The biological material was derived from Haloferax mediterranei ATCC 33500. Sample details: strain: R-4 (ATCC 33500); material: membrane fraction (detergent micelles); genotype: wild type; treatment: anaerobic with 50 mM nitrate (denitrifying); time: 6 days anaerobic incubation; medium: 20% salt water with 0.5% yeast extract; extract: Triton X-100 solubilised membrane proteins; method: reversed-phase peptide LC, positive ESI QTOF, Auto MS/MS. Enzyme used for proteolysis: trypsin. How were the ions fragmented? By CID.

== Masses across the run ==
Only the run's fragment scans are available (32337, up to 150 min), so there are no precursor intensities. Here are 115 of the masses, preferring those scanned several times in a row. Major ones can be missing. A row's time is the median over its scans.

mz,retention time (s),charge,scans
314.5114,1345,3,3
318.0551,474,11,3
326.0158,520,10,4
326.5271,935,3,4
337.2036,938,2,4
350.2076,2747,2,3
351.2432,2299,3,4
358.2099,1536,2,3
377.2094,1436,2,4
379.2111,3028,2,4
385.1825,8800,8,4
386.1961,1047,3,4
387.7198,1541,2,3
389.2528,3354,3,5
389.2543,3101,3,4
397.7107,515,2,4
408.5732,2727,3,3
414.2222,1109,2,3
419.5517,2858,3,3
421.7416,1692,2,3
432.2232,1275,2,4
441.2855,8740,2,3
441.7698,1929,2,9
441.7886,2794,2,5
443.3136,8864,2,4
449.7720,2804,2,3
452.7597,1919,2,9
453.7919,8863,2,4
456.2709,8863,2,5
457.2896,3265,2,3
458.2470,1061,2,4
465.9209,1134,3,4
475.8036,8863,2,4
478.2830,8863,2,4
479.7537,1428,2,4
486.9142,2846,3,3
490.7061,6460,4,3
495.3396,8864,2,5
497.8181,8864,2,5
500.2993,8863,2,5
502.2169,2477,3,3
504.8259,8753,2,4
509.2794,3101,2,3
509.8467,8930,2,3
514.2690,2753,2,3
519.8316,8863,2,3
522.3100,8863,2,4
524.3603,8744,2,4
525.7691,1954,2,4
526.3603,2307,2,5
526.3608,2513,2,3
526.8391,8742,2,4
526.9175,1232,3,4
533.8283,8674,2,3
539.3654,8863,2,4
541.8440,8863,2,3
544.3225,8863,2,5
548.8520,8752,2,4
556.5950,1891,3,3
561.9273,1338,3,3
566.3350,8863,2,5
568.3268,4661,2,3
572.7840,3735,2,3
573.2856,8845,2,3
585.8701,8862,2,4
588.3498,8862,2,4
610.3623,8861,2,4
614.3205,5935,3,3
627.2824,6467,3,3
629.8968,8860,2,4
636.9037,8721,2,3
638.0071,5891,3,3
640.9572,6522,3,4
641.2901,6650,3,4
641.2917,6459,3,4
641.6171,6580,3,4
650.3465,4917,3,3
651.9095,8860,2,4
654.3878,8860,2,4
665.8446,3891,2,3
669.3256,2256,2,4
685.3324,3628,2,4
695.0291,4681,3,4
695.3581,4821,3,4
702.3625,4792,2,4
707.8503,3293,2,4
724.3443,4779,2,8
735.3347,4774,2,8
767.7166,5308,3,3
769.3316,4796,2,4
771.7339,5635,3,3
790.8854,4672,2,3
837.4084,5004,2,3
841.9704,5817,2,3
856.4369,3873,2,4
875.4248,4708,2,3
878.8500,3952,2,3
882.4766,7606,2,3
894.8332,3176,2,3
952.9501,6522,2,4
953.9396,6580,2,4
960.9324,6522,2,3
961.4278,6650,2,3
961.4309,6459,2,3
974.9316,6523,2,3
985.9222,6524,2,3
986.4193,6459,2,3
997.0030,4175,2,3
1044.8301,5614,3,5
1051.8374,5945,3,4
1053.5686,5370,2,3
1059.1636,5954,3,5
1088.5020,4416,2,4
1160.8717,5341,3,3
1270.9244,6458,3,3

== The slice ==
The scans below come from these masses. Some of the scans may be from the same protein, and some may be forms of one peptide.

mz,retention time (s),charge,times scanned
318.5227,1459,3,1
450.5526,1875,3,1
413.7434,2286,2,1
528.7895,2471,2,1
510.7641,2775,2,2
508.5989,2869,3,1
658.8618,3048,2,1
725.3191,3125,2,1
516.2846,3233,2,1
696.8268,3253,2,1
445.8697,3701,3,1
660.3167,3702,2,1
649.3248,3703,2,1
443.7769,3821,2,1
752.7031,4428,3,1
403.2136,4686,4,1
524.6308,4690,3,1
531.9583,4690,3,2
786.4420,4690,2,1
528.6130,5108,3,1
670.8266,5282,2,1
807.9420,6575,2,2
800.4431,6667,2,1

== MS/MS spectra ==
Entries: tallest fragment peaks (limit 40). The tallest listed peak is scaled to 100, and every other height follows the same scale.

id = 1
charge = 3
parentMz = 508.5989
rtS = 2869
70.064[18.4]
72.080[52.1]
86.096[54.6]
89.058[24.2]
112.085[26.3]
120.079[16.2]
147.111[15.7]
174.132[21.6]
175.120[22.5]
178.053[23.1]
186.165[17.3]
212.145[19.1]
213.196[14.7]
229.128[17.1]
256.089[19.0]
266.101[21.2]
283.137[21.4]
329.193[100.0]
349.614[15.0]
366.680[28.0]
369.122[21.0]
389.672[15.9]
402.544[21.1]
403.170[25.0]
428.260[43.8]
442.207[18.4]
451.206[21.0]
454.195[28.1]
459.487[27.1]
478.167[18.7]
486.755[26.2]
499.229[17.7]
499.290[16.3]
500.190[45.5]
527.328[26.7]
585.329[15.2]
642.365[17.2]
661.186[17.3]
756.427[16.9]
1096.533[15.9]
Identified fragments: immonium P = 70.064, immonium V = 72.080, immonium L/I = 86.096, y1 = 175.120, y3 = 329.193, y4 = 428.260, b9^2 = 499.229, y5 = 527.328, y6 = 642.365, b10 = 1096.533
Best hit: TNHTVTDLDVVPGR, 90%
Protein: Myosin-cross-reactive antigen (HFX_5113, I3R9N8)

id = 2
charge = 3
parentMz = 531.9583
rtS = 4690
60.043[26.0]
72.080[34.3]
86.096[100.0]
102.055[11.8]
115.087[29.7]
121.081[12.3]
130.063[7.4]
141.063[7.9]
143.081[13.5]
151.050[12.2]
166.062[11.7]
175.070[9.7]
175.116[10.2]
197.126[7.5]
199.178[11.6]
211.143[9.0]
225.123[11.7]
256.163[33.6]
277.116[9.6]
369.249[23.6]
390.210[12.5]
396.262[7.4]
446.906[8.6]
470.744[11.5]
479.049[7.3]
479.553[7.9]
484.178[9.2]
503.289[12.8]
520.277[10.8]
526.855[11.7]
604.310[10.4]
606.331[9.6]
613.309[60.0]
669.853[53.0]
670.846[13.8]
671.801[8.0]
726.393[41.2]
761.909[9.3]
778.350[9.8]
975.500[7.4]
Identified fragments: nothing assigned
Best hit: not identified

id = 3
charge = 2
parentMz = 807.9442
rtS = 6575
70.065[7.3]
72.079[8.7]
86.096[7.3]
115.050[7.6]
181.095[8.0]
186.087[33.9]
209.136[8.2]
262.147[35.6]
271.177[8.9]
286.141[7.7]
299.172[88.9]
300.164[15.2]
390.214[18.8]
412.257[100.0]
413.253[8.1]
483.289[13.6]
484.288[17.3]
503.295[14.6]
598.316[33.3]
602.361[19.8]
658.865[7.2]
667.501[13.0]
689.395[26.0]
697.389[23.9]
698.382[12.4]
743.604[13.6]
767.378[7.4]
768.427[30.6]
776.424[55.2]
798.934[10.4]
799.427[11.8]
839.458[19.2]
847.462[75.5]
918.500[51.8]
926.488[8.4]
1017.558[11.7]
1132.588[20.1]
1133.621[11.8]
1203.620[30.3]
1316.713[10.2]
Identified fragments: immonium V = 72.079, immonium L/I = 86.096, b1 = 115.050, b2 = 186.087, y2 = 262.147, a3 = 271.177, int. ADV = 286.141, b3 = 299.172, y3 = 390.214, b4 = 412.257, b5 = 483.289, y4 = 503.295, b6 = 598.316, y5 = 602.361, y13^2 = 658.865, y6 = 689.395, b7 = 697.389, b8 = 768.427, y7 = 776.424, p-H2O^2 = 798.934, p-NH3^2 = 799.427, b9 = 839.458, y8 = 847.462, y9 = 918.500, b10 = 926.488, y10 = 1017.558, y11 = 1132.588, y12 = 1203.620, y13 = 1316.713
Best hit: [Carbamyl]-AALIADVAASSVLQSR, 90%
Protein: Uncharacterized protein (HFX_5081, I3R9K6)

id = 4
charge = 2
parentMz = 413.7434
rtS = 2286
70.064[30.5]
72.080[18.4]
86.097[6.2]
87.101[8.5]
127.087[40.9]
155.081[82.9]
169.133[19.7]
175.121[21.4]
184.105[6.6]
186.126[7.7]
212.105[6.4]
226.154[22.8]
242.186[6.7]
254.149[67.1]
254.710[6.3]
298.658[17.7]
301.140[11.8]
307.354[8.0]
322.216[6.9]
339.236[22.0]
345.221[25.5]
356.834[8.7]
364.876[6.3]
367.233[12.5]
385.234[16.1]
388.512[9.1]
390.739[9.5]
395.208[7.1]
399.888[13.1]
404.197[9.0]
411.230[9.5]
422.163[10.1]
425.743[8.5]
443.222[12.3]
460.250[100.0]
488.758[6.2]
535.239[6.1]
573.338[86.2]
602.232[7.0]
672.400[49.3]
Identified fragments: immonium P = 70.064, immonium V = 72.080, immonium L/I = 86.097, a2 = 127.087, b2 = 155.081, y1 = 175.121, a3 = 226.154, b3 = 254.149, a4 = 339.236, y3 = 345.221, b4 = 367.233, y7^2 = 385.234, y4-NH3 = 443.222, y4 = 460.250, y5 = 573.338, y6 = 672.400
Best hit: GPVLN[Deamidated]GLR, 98%
Protein: Uncharacterized protein (HFX_5081, I3R9K6)

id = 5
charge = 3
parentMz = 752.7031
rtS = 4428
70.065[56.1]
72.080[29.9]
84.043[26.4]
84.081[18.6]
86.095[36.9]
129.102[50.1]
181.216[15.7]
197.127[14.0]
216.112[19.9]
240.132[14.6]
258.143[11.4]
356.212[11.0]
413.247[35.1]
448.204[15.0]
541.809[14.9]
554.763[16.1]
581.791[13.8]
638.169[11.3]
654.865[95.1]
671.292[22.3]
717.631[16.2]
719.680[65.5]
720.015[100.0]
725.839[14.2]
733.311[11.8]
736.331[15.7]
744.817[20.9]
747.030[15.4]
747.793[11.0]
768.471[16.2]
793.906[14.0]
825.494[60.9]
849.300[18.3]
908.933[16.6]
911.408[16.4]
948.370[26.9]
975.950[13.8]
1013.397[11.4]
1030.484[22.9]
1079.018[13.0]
Identified fragments: immonium P = 70.065, immonium V = 72.080, immonium E-H2O = 84.043, immonium K-NH3 = 84.081, immonium L/I = 86.095, b2 = 197.127, int. EK-H2O = 240.132, int. EK = 258.143, y8^2 = 413.247, y10^2 = 541.809, y12^2 = 654.865, y19^3 = 719.680, y19^3 isotope = 720.015, b13^2 = 744.817, p-NH3^3 = 747.030, y7 = 768.471, y14^2 = 793.906, y8 = 825.494, y16^2 = 908.933, b8 = 948.370, b18-H2O^2 = 975.950, y18^2 = 1030.484, y19^2 = 1079.018
Best hit: VPGWDDYDPEEKGPVLNGLR, 90%
Protein: Uncharacterized protein (HFX_5081, I3R9K6)

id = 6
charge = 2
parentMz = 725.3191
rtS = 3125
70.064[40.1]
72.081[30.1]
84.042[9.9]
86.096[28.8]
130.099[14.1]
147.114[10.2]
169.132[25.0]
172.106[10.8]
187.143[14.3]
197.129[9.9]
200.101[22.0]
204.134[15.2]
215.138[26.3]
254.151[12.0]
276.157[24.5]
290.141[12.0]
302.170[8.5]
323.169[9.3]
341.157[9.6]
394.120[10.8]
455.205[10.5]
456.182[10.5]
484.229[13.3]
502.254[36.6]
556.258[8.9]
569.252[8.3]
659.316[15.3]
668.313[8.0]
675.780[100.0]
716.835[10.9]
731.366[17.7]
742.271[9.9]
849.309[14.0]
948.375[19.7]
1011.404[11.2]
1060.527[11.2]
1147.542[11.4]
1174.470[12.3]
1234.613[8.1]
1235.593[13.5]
Relative to scan 5, this peptide measures about 806.46 Da lighter. Shared peaks include scan 5's b2 and b8. Shifted by that mass, divided by the ion's charge: that scan's y19^2 to 675.780 (y11^2 here).
Identified fragments: immonium P = 70.064, immonium V = 72.081, y1 = 147.114, a2 = 169.132, b2 = 197.129, b3 = 254.151, y2 = 276.157, y4 = 502.254, y11^2 = 675.780, b8 = 948.375, b10 = 1174.470
Best hit: VPGWDDYDPEEK, 90%
Protein: Uncharacterized protein (HFX_5081, I3R9K6)

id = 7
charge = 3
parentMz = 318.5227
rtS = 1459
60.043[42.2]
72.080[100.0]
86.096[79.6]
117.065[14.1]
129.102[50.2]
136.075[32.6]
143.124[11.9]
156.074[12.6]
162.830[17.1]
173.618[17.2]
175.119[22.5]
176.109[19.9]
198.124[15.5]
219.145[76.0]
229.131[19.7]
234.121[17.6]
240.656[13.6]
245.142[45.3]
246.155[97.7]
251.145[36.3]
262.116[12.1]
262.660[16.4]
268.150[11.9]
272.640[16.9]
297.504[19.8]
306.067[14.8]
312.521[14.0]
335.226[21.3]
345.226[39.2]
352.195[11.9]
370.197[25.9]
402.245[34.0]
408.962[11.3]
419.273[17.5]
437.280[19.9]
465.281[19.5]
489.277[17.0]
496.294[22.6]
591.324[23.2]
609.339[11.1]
Identified fragments: immonium S = 60.043, immonium V = 72.080, immonium L/I = 86.096, y1 = 175.119, y2-NH3 = 229.131, y5^2 = 245.142, y2 = 246.155, b2 = 251.145, p-H2O^3 = 312.521, y3 = 345.226, b3 = 352.195, y4 = 402.245, b4 = 465.281, y5 = 489.277, b6-H2O = 591.324, b6 = 609.339
Best hit: LHTLSGVAR, 99%
Protein: Myosin-cross-reactive antigen (HFX_5113, I3R9N8)

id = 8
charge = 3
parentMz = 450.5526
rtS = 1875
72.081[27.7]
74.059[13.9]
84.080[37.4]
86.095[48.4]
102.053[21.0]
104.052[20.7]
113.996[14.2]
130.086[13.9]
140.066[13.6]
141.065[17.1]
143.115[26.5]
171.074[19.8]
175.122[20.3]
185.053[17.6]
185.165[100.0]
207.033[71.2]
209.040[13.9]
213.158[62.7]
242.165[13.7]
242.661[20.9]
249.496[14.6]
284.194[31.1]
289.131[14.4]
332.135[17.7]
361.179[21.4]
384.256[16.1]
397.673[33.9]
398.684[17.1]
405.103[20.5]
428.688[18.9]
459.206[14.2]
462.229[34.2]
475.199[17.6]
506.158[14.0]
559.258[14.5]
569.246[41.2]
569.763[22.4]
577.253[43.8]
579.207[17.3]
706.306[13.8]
Identified fragments: immonium V = 72.081, immonium T = 74.059, immonium L/I = 86.095, immonium E = 102.053, y1 = 175.122, a2 = 185.165, b2 = 213.158, b3 = 284.194, y5^2 = 289.131, y3 = 361.179, int. C[Carbamidomethyl]ED = 405.103, y4 = 462.229, y10^2 = 569.246, y5 = 577.253, y6 = 706.306
Best hit: VIAVTC[Carbamidomethyl]EDTGER, 99%
Protein: Uncharacterized protein (HFX_5081, I3R9K6)

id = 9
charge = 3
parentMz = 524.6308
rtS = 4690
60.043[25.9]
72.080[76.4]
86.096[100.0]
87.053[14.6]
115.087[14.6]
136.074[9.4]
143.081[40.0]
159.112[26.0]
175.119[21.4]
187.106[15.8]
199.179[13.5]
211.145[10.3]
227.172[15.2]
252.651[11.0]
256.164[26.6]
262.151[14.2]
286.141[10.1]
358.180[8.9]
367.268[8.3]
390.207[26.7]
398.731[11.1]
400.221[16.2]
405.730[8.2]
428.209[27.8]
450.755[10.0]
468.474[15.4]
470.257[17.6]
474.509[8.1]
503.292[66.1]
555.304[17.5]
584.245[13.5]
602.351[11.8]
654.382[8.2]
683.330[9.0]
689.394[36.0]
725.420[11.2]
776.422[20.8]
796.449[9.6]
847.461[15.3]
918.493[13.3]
Relative to scan 3, this peptide measures about 43.00 Da lighter. Shared peaks include that scan's y2, y3, y4, y5, y6, y7, y8 and y9. Moved by the same mass: scan 3's b2 to 143.081, b3 to 256.164, b6 to 555.304, b7 to 654.382, b8 to 725.420.
Identified fragments: immonium V = 72.080, immonium L/I = 86.096, a2 = 115.087, b2 = 143.081, int. SV-CO = 159.112, y1 = 175.119, int. SV = 187.106, b3 = 256.164, y2 = 262.151, y3 = 390.207, y9-H2O^2 = 450.755, y4 = 503.292, b6 = 555.304, y5 = 602.351, b7 = 654.382, y6 = 689.394, b8 = 725.420, y7 = 776.422, b9 = 796.449, y8 = 847.461, y9 = 918.493
Best hit: AALIADVAASSVLQSR, 99%
Protein: Uncharacterized protein (HFX_5081, I3R9K6)

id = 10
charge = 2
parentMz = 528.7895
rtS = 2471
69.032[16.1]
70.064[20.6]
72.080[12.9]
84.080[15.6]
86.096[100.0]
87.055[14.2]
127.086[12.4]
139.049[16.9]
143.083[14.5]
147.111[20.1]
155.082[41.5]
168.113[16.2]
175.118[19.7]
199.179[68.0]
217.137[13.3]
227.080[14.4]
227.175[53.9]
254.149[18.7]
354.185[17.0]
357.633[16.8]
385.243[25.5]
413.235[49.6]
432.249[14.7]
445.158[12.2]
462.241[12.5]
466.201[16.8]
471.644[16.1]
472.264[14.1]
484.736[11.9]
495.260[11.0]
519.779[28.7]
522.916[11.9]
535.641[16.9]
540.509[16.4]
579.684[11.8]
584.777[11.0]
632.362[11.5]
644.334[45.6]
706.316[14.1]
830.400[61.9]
Identified fragments: immonium P = 70.064, immonium L/I = 86.096, y1 = 175.118, a2 = 199.179, b2 = 227.175, a4 = 385.243, b4 = 413.235, y4 = 432.249, p-H2O^2 = 519.779, y6 = 644.334, y8 = 830.400
Best hit: ILGEPDGSIR, 90%
Protein: SgcJ/EcaC family oxidoreductase (HFX_4069, I3R953)

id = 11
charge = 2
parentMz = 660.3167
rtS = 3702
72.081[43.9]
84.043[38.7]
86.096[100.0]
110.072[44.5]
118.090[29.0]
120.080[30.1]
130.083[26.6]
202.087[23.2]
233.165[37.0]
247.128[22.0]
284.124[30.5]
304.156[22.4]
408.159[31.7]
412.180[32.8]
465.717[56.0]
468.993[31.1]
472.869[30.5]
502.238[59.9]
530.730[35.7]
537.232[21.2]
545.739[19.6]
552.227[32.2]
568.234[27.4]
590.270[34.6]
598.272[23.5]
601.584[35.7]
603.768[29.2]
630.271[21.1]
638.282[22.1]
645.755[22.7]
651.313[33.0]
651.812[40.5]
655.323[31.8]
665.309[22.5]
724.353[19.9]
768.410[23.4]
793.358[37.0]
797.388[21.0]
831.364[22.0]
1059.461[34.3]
Identified fragments: immonium V = 72.081, immonium E-H2O = 84.043, immonium L/I = 86.096, immonium H = 110.072, immonium F = 120.080, a2 = 233.165, y2 = 247.128, y8^2 = 465.717, y5 = 552.227, y10^2 = 603.768, b5-NH3 = 638.282, p-H2O^2 = 651.313, p-NH3^2 = 651.812, b5 = 655.323, y6 = 665.309, b6 = 768.410, y7 = 793.358, y9 = 1059.461
Best hit: LFEHQLPDAEV and a sodium ion in place of a proton (+21.982 Da), position not fixed by the fragments, 90%
Protein: Uncharacterized protein (HFX_5081, I3R9K6)

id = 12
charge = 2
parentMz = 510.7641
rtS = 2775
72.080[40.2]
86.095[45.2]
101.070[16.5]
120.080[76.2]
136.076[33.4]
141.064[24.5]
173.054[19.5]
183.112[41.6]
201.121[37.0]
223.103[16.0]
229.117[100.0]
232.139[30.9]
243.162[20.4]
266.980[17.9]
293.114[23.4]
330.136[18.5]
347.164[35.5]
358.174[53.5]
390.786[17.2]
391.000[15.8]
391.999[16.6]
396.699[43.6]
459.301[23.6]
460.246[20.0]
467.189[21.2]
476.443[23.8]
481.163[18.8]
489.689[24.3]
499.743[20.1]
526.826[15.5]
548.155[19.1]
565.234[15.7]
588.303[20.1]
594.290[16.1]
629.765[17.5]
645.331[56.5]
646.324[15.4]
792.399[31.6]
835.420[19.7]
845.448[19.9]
Identified fragments: immonium V = 72.080, immonium L/I = 86.095, immonium F = 120.080, int. DG = 173.054, a2 = 201.121, b2 = 229.117, y2 = 232.139, y3-NH3 = 330.136, y3 = 347.164, b3-H2O = 358.174, y8^2 = 396.699, y4 = 460.246, y6 = 588.303, y7 = 645.331, y8 = 792.399
Best hit: EVFGGALDGR, 90%
Protein: Myosin-cross-reactive antigen (HFX_5113, I3R9N8)

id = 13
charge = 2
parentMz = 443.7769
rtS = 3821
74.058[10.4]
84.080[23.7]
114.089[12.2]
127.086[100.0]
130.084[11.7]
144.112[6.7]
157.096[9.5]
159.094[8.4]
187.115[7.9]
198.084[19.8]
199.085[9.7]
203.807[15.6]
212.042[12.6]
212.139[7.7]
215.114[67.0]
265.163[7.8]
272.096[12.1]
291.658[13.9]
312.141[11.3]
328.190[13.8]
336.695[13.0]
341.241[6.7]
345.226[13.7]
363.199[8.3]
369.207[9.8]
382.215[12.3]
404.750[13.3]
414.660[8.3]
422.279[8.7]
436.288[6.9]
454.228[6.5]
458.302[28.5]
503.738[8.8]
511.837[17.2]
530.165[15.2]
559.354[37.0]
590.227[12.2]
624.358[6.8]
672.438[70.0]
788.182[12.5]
Identified fragments: nothing assigned
Best hit: not identified

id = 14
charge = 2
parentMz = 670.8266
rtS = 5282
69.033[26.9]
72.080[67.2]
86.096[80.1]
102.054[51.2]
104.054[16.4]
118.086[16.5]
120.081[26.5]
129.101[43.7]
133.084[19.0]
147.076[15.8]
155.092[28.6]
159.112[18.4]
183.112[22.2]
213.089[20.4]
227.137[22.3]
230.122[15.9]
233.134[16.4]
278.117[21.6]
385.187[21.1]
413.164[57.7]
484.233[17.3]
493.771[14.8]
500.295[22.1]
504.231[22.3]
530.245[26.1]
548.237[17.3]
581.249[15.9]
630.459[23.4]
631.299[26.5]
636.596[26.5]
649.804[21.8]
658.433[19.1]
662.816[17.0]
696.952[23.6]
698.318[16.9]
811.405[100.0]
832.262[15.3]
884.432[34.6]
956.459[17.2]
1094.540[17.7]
Identified fragments: immonium V = 72.080, immonium L/I = 86.096, immonium E = 102.054, y1 = 118.086, immonium F = 120.081, a1 = 129.101, int. PDAE = 413.164, y5 = 530.245, b5 = 698.318, b6 = 811.405, b9 = 1094.540
Best hit: [Carbamyl]-LFEHQLPDAEV, 30%; or something unlisted, 70%
Protein: Uncharacterized protein (HFX_5081, I3R9K6), if the peptide is right

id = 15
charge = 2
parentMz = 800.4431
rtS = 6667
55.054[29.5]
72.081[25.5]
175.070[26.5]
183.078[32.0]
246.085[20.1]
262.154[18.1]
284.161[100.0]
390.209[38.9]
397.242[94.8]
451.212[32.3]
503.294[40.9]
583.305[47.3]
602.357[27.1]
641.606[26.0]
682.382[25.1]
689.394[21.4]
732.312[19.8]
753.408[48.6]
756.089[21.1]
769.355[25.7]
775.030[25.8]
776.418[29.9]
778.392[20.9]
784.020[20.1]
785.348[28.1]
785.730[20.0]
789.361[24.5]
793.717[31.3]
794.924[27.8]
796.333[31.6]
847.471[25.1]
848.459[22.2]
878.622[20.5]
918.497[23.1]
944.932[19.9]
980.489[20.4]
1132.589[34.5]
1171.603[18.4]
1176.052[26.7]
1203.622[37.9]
Compared with scan 9, this peptide measures about 28.00 Da heavier. Shared peaks include that scan's y2, y3, y4, y5, y6, y7, y8 and y9. Shifted by that mass: scan 9's b3 to 284.161, b6 to 583.305, b7 to 682.382, b8 to 753.408.
Identified fragments: immonium V = 72.081, int. SS = 175.070, y2 = 262.154, b3 = 284.161, y3 = 390.209, b4 = 397.242, y4 = 503.294, b6 = 583.305, y5 = 602.357, b7 = 682.382, y6 = 689.394, b8 = 753.408, y7 = 776.418, y8 = 847.471, y9 = 918.497, b11-H2O = 980.489, y11 = 1132.589, y12 = 1203.622
Best hit: [Formyl]-AALIADVAASSVLQSR, 90%
Protein: Uncharacterized protein (HFX_5081, I3R9K6)

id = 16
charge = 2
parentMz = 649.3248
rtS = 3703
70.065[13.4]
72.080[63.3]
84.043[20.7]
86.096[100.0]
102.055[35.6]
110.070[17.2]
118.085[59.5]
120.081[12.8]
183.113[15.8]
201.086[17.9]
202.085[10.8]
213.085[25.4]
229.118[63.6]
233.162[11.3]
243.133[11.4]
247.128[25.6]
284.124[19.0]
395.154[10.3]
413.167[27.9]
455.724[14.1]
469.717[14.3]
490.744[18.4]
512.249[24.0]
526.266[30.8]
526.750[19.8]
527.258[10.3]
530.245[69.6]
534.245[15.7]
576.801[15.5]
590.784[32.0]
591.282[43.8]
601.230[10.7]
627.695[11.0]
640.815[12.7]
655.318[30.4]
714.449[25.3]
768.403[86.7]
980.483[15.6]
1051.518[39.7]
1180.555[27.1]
Relative to scan 11, the neutral mass is about 21.98 Da lighter. Recurring here: that scan's b5, b6 and y2. Moved by the same mass: that scan's y5 to 530.245.
Identified fragments: immonium P = 70.065, immonium V = 72.080, immonium E-H2O = 84.043, immonium L/I = 86.096, immonium E = 102.055, immonium H = 110.070, y1 = 118.085, immonium F = 120.081, int. AE = 201.086, int. PD = 213.085, y2-H2O = 229.118, a2 = 233.162, y2 = 247.128, int. PDA = 284.124, int. PDAE = 413.167, b8^2 = 490.744, b9^2 = 526.266, b4 = 527.258, y5 = 530.245, b10^2 = 590.784, b10^2 isotope = 591.282, p-NH3^2 = 640.815, b5 = 655.318, b6 = 768.403, b8 = 980.483, b9 = 1051.518, b10 = 1180.555
Best hit: LFEHQLPDAEV, 99%
Protein: Uncharacterized protein (HFX_5081, I3R9K6)

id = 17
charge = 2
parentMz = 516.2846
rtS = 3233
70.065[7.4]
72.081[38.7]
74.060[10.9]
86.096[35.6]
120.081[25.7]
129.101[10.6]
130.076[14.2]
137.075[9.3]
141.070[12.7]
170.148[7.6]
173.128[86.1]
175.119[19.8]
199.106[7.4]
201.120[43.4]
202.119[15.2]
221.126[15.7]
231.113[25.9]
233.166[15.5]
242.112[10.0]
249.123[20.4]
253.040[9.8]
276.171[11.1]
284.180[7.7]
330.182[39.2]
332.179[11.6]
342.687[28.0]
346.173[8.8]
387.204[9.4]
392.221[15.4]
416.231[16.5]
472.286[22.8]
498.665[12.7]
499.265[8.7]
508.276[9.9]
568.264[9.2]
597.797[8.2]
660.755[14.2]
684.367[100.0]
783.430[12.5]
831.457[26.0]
Identified fragments: nothing assigned
Best hit: not identified

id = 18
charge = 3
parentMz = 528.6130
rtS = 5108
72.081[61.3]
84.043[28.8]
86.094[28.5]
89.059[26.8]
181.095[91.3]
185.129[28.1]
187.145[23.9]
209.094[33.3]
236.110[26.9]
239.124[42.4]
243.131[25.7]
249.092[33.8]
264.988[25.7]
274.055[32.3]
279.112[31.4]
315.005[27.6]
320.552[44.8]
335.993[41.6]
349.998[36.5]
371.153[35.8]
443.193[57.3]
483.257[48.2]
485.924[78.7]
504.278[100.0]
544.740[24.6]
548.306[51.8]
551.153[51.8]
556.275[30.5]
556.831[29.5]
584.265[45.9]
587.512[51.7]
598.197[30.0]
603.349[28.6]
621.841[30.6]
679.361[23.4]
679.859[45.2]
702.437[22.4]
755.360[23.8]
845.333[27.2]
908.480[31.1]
Identified fragments: immonium V = 72.081, immonium E-H2O = 84.043, immonium L/I = 86.094, b2-H2O = 209.094, y8-NH3^2 = 483.257, y4 = 504.278, y9^2 = 548.306, b5-H2O = 584.265, y5 = 603.349, y10^2 = 621.841, y11^2 = 679.361
Best hit: EPDFLEHIVEVTR, 65%; or something unlisted, 35%
Protein: Myosin-cross-reactive antigen (HFX_5113, I3R9N8), if the peptide is right

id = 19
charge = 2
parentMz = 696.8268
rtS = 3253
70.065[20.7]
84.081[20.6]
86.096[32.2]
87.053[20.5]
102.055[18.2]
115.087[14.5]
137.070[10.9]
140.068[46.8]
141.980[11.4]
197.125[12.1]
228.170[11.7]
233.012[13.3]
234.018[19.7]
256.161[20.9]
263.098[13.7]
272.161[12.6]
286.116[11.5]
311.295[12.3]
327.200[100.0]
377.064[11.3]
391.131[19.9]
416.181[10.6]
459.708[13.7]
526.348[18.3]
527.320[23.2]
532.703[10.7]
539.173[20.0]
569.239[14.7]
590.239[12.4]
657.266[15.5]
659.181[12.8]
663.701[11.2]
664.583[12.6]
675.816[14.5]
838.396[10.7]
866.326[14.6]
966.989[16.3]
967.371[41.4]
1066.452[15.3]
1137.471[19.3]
Identified fragments: immonium L/I = 86.096, immonium E = 102.055, a1 = 115.087, a2 = 228.170, b2 = 256.161, b3 = 327.200, b5 = 527.320, y10^2 = 569.239, y7 = 866.326, y8 = 967.371, y9 = 1066.452, y10 = 1137.471
Best hit: [Carbamyl]-VIAVTC[Carbamidomethyl]EDTGER, 35%; or something unlisted, 65%
Protein: Uncharacterized protein (HFX_5081, I3R9K6), if the peptide is right

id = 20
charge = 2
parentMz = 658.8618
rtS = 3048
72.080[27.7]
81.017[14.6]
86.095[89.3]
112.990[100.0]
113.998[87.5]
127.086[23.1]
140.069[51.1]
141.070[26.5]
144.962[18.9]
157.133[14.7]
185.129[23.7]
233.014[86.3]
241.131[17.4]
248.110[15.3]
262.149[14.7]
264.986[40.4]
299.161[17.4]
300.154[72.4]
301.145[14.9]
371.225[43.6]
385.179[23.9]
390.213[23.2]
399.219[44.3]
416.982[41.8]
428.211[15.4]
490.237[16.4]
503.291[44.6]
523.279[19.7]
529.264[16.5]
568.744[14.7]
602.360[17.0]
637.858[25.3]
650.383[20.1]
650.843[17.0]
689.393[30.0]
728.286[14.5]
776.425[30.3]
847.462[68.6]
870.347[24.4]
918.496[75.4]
Against scan 9, the neutral mass is about 255.16 Da lighter. The peaks in common include scan 9's y2, y3, y4, y5, y6, y7, y8 and y9. Shifted by that mass: scan 9's b7 to 399.219 (b4 here).
Identified fragments: immonium V = 72.080, immonium L/I = 86.095, a2 = 157.133, b2 = 185.129, y2 = 262.149, b3 = 300.154, a4 = 371.225, y3 = 390.213, b4 = 399.219, y4 = 503.291, b6-H2O = 523.279, y5 = 602.360, y6 = 689.393, y7 = 776.425, y8 = 847.462, y9 = 918.496
Best hit: IADVAASSVLQSR, 99%
Protein: Uncharacterized protein (HFX_5081, I3R9K6)

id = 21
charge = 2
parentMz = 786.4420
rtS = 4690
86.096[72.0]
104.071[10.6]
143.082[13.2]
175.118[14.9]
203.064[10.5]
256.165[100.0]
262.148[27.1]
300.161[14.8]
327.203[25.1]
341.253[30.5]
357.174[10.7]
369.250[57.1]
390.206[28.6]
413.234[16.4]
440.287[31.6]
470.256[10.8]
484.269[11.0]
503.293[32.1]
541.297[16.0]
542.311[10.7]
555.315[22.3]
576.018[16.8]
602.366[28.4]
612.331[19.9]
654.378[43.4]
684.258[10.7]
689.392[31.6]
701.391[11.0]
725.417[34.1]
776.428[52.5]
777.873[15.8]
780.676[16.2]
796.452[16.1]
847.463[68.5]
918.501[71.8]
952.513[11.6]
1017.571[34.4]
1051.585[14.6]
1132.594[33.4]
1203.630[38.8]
The same neutral mass as scan 9, at another charge and at about the same time. The peaks in common include scan 9's y1, y2, y3, y4, y6, y7, y8 and y9.
Identified fragments: immonium L/I = 86.096, b2 = 143.082, y1 = 175.118, b3 = 256.165, y2 = 262.148, a4 = 341.253, int. ADVA = 357.174, b4 = 369.250, y3 = 390.206, b5 = 440.287, y4 = 503.293, b6 = 555.315, y5 = 602.366, b7 = 654.378, y6 = 689.392, b8 = 725.417, y7 = 776.428, b9 = 796.452, y8 = 847.463, y9 = 918.501, b11-H2O = 952.513, y10 = 1017.571, b12-H2O = 1051.585, y11 = 1132.594, y12 = 1203.630
Best hit: AALIADVAASSVLQSR, 99%
Protein: Uncharacterized protein (HFX_5081, I3R9K6)

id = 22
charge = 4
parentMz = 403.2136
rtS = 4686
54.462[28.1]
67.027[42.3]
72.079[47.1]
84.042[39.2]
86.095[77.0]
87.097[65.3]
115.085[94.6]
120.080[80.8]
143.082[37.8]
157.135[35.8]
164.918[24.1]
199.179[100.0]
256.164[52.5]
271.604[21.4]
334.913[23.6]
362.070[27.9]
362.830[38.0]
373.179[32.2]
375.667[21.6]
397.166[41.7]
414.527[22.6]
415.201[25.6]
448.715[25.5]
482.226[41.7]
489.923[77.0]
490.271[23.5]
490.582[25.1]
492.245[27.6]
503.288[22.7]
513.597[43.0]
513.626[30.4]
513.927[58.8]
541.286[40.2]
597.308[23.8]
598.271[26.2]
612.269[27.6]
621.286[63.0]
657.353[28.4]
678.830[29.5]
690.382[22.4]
Identified fragments: nothing assigned
Best hit: no peptide assigned

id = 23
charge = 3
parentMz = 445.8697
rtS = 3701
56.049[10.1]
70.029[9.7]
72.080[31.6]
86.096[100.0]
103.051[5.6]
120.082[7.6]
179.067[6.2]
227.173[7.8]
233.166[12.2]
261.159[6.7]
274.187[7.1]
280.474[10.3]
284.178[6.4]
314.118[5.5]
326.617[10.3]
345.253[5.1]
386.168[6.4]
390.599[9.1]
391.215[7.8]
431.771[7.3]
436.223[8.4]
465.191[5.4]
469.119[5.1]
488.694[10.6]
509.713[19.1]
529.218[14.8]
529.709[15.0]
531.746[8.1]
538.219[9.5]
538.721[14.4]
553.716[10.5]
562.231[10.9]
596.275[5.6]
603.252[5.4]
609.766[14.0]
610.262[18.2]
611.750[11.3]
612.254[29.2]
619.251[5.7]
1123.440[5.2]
Identified fragments: nothing assigned
Best hit: unassigned

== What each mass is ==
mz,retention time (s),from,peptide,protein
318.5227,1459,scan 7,LHTLSGVAR,Myosin-cross-reactive antigen (I3R9N8)
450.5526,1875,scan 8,VIAVTC[Carbamidomethyl]EDTGER,Uncharacterized protein (I3R9K6)
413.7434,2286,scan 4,GPVLN[Deamidated]GLR,Uncharacterized protein (I3R9K6)
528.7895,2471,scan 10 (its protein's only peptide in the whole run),ILGEPDGSIR,SgcJ/EcaC family oxidoreductase (I3R953) (rests on one peptide)
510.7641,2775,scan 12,EVFGGALDGR,Myosin-cross-reactive antigen (I3R9N8)
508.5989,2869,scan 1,TNHTVTDLDVVPGR,Myosin-cross-reactive antigen (I3R9N8)
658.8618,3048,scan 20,IADVAASSVLQSR,Uncharacterized protein (I3R9K6)
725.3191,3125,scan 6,VPGWDDYDPEEK,Uncharacterized protein (I3R9K6)
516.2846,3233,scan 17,unknown,-
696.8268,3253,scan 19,[Carbamyl]-VIAVTC[Carbamidomethyl]EDTGER (only a guess),"Uncharacterized protein (I3R9K6), if the peptide is right"
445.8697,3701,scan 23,unknown,-
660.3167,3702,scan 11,LFEHQLPDAEV with a sodium ion in place of a proton (+21.982 Da); the site is not settled,Uncharacterized protein (I3R9K6)
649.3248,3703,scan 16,LFEHQLPDAEV,Uncharacterized protein (I3R9K6)
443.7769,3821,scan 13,unknown,-
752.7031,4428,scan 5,VPGWDDYDPEEKGPVLNGLR,Uncharacterized protein (I3R9K6)
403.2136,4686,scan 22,unknown,-
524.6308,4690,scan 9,AALIADVAASSVLQSR,Uncharacterized protein (I3R9K6)
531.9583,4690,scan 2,unknown,-
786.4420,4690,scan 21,AALIADVAASSVLQSR,Uncharacterized protein (I3R9K6)
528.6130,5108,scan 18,EPDFLEHIVEVTR (uncertain),"Myosin-cross-reactive antigen (I3R9N8), if the peptide is right"
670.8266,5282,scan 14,[Carbamyl]-LFEHQLPDAEV (only a guess),"Uncharacterized protein (I3R9K6), if the peptide is right"
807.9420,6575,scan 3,[Carbamyl]-AALIADVAASSVLQSR,Uncharacterized protein (I3R9K6)
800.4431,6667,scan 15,[Formyl]-AALIADVAASSVLQSR,Uncharacterized protein (I3R9K6)

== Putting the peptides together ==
- Scans 1, 7 and 12: 3 peptides of Myosin-cross-reactive antigen (HFX_5113, I3R9N8). These scans cover residues 50-59, 203-211 and 237-250 of its 533 residues. Scan 18 may belong here too.
- Scans 3, 4, 5, 6, 8, 9, 11, 15, 16, 20 and 21: 7 peptides of Uncharacterized protein (HFX_5081, I3R9K6). These scans cover residues 241-276 and 305-327 of its 327 residues. Scans 14 and 19 may belong here too.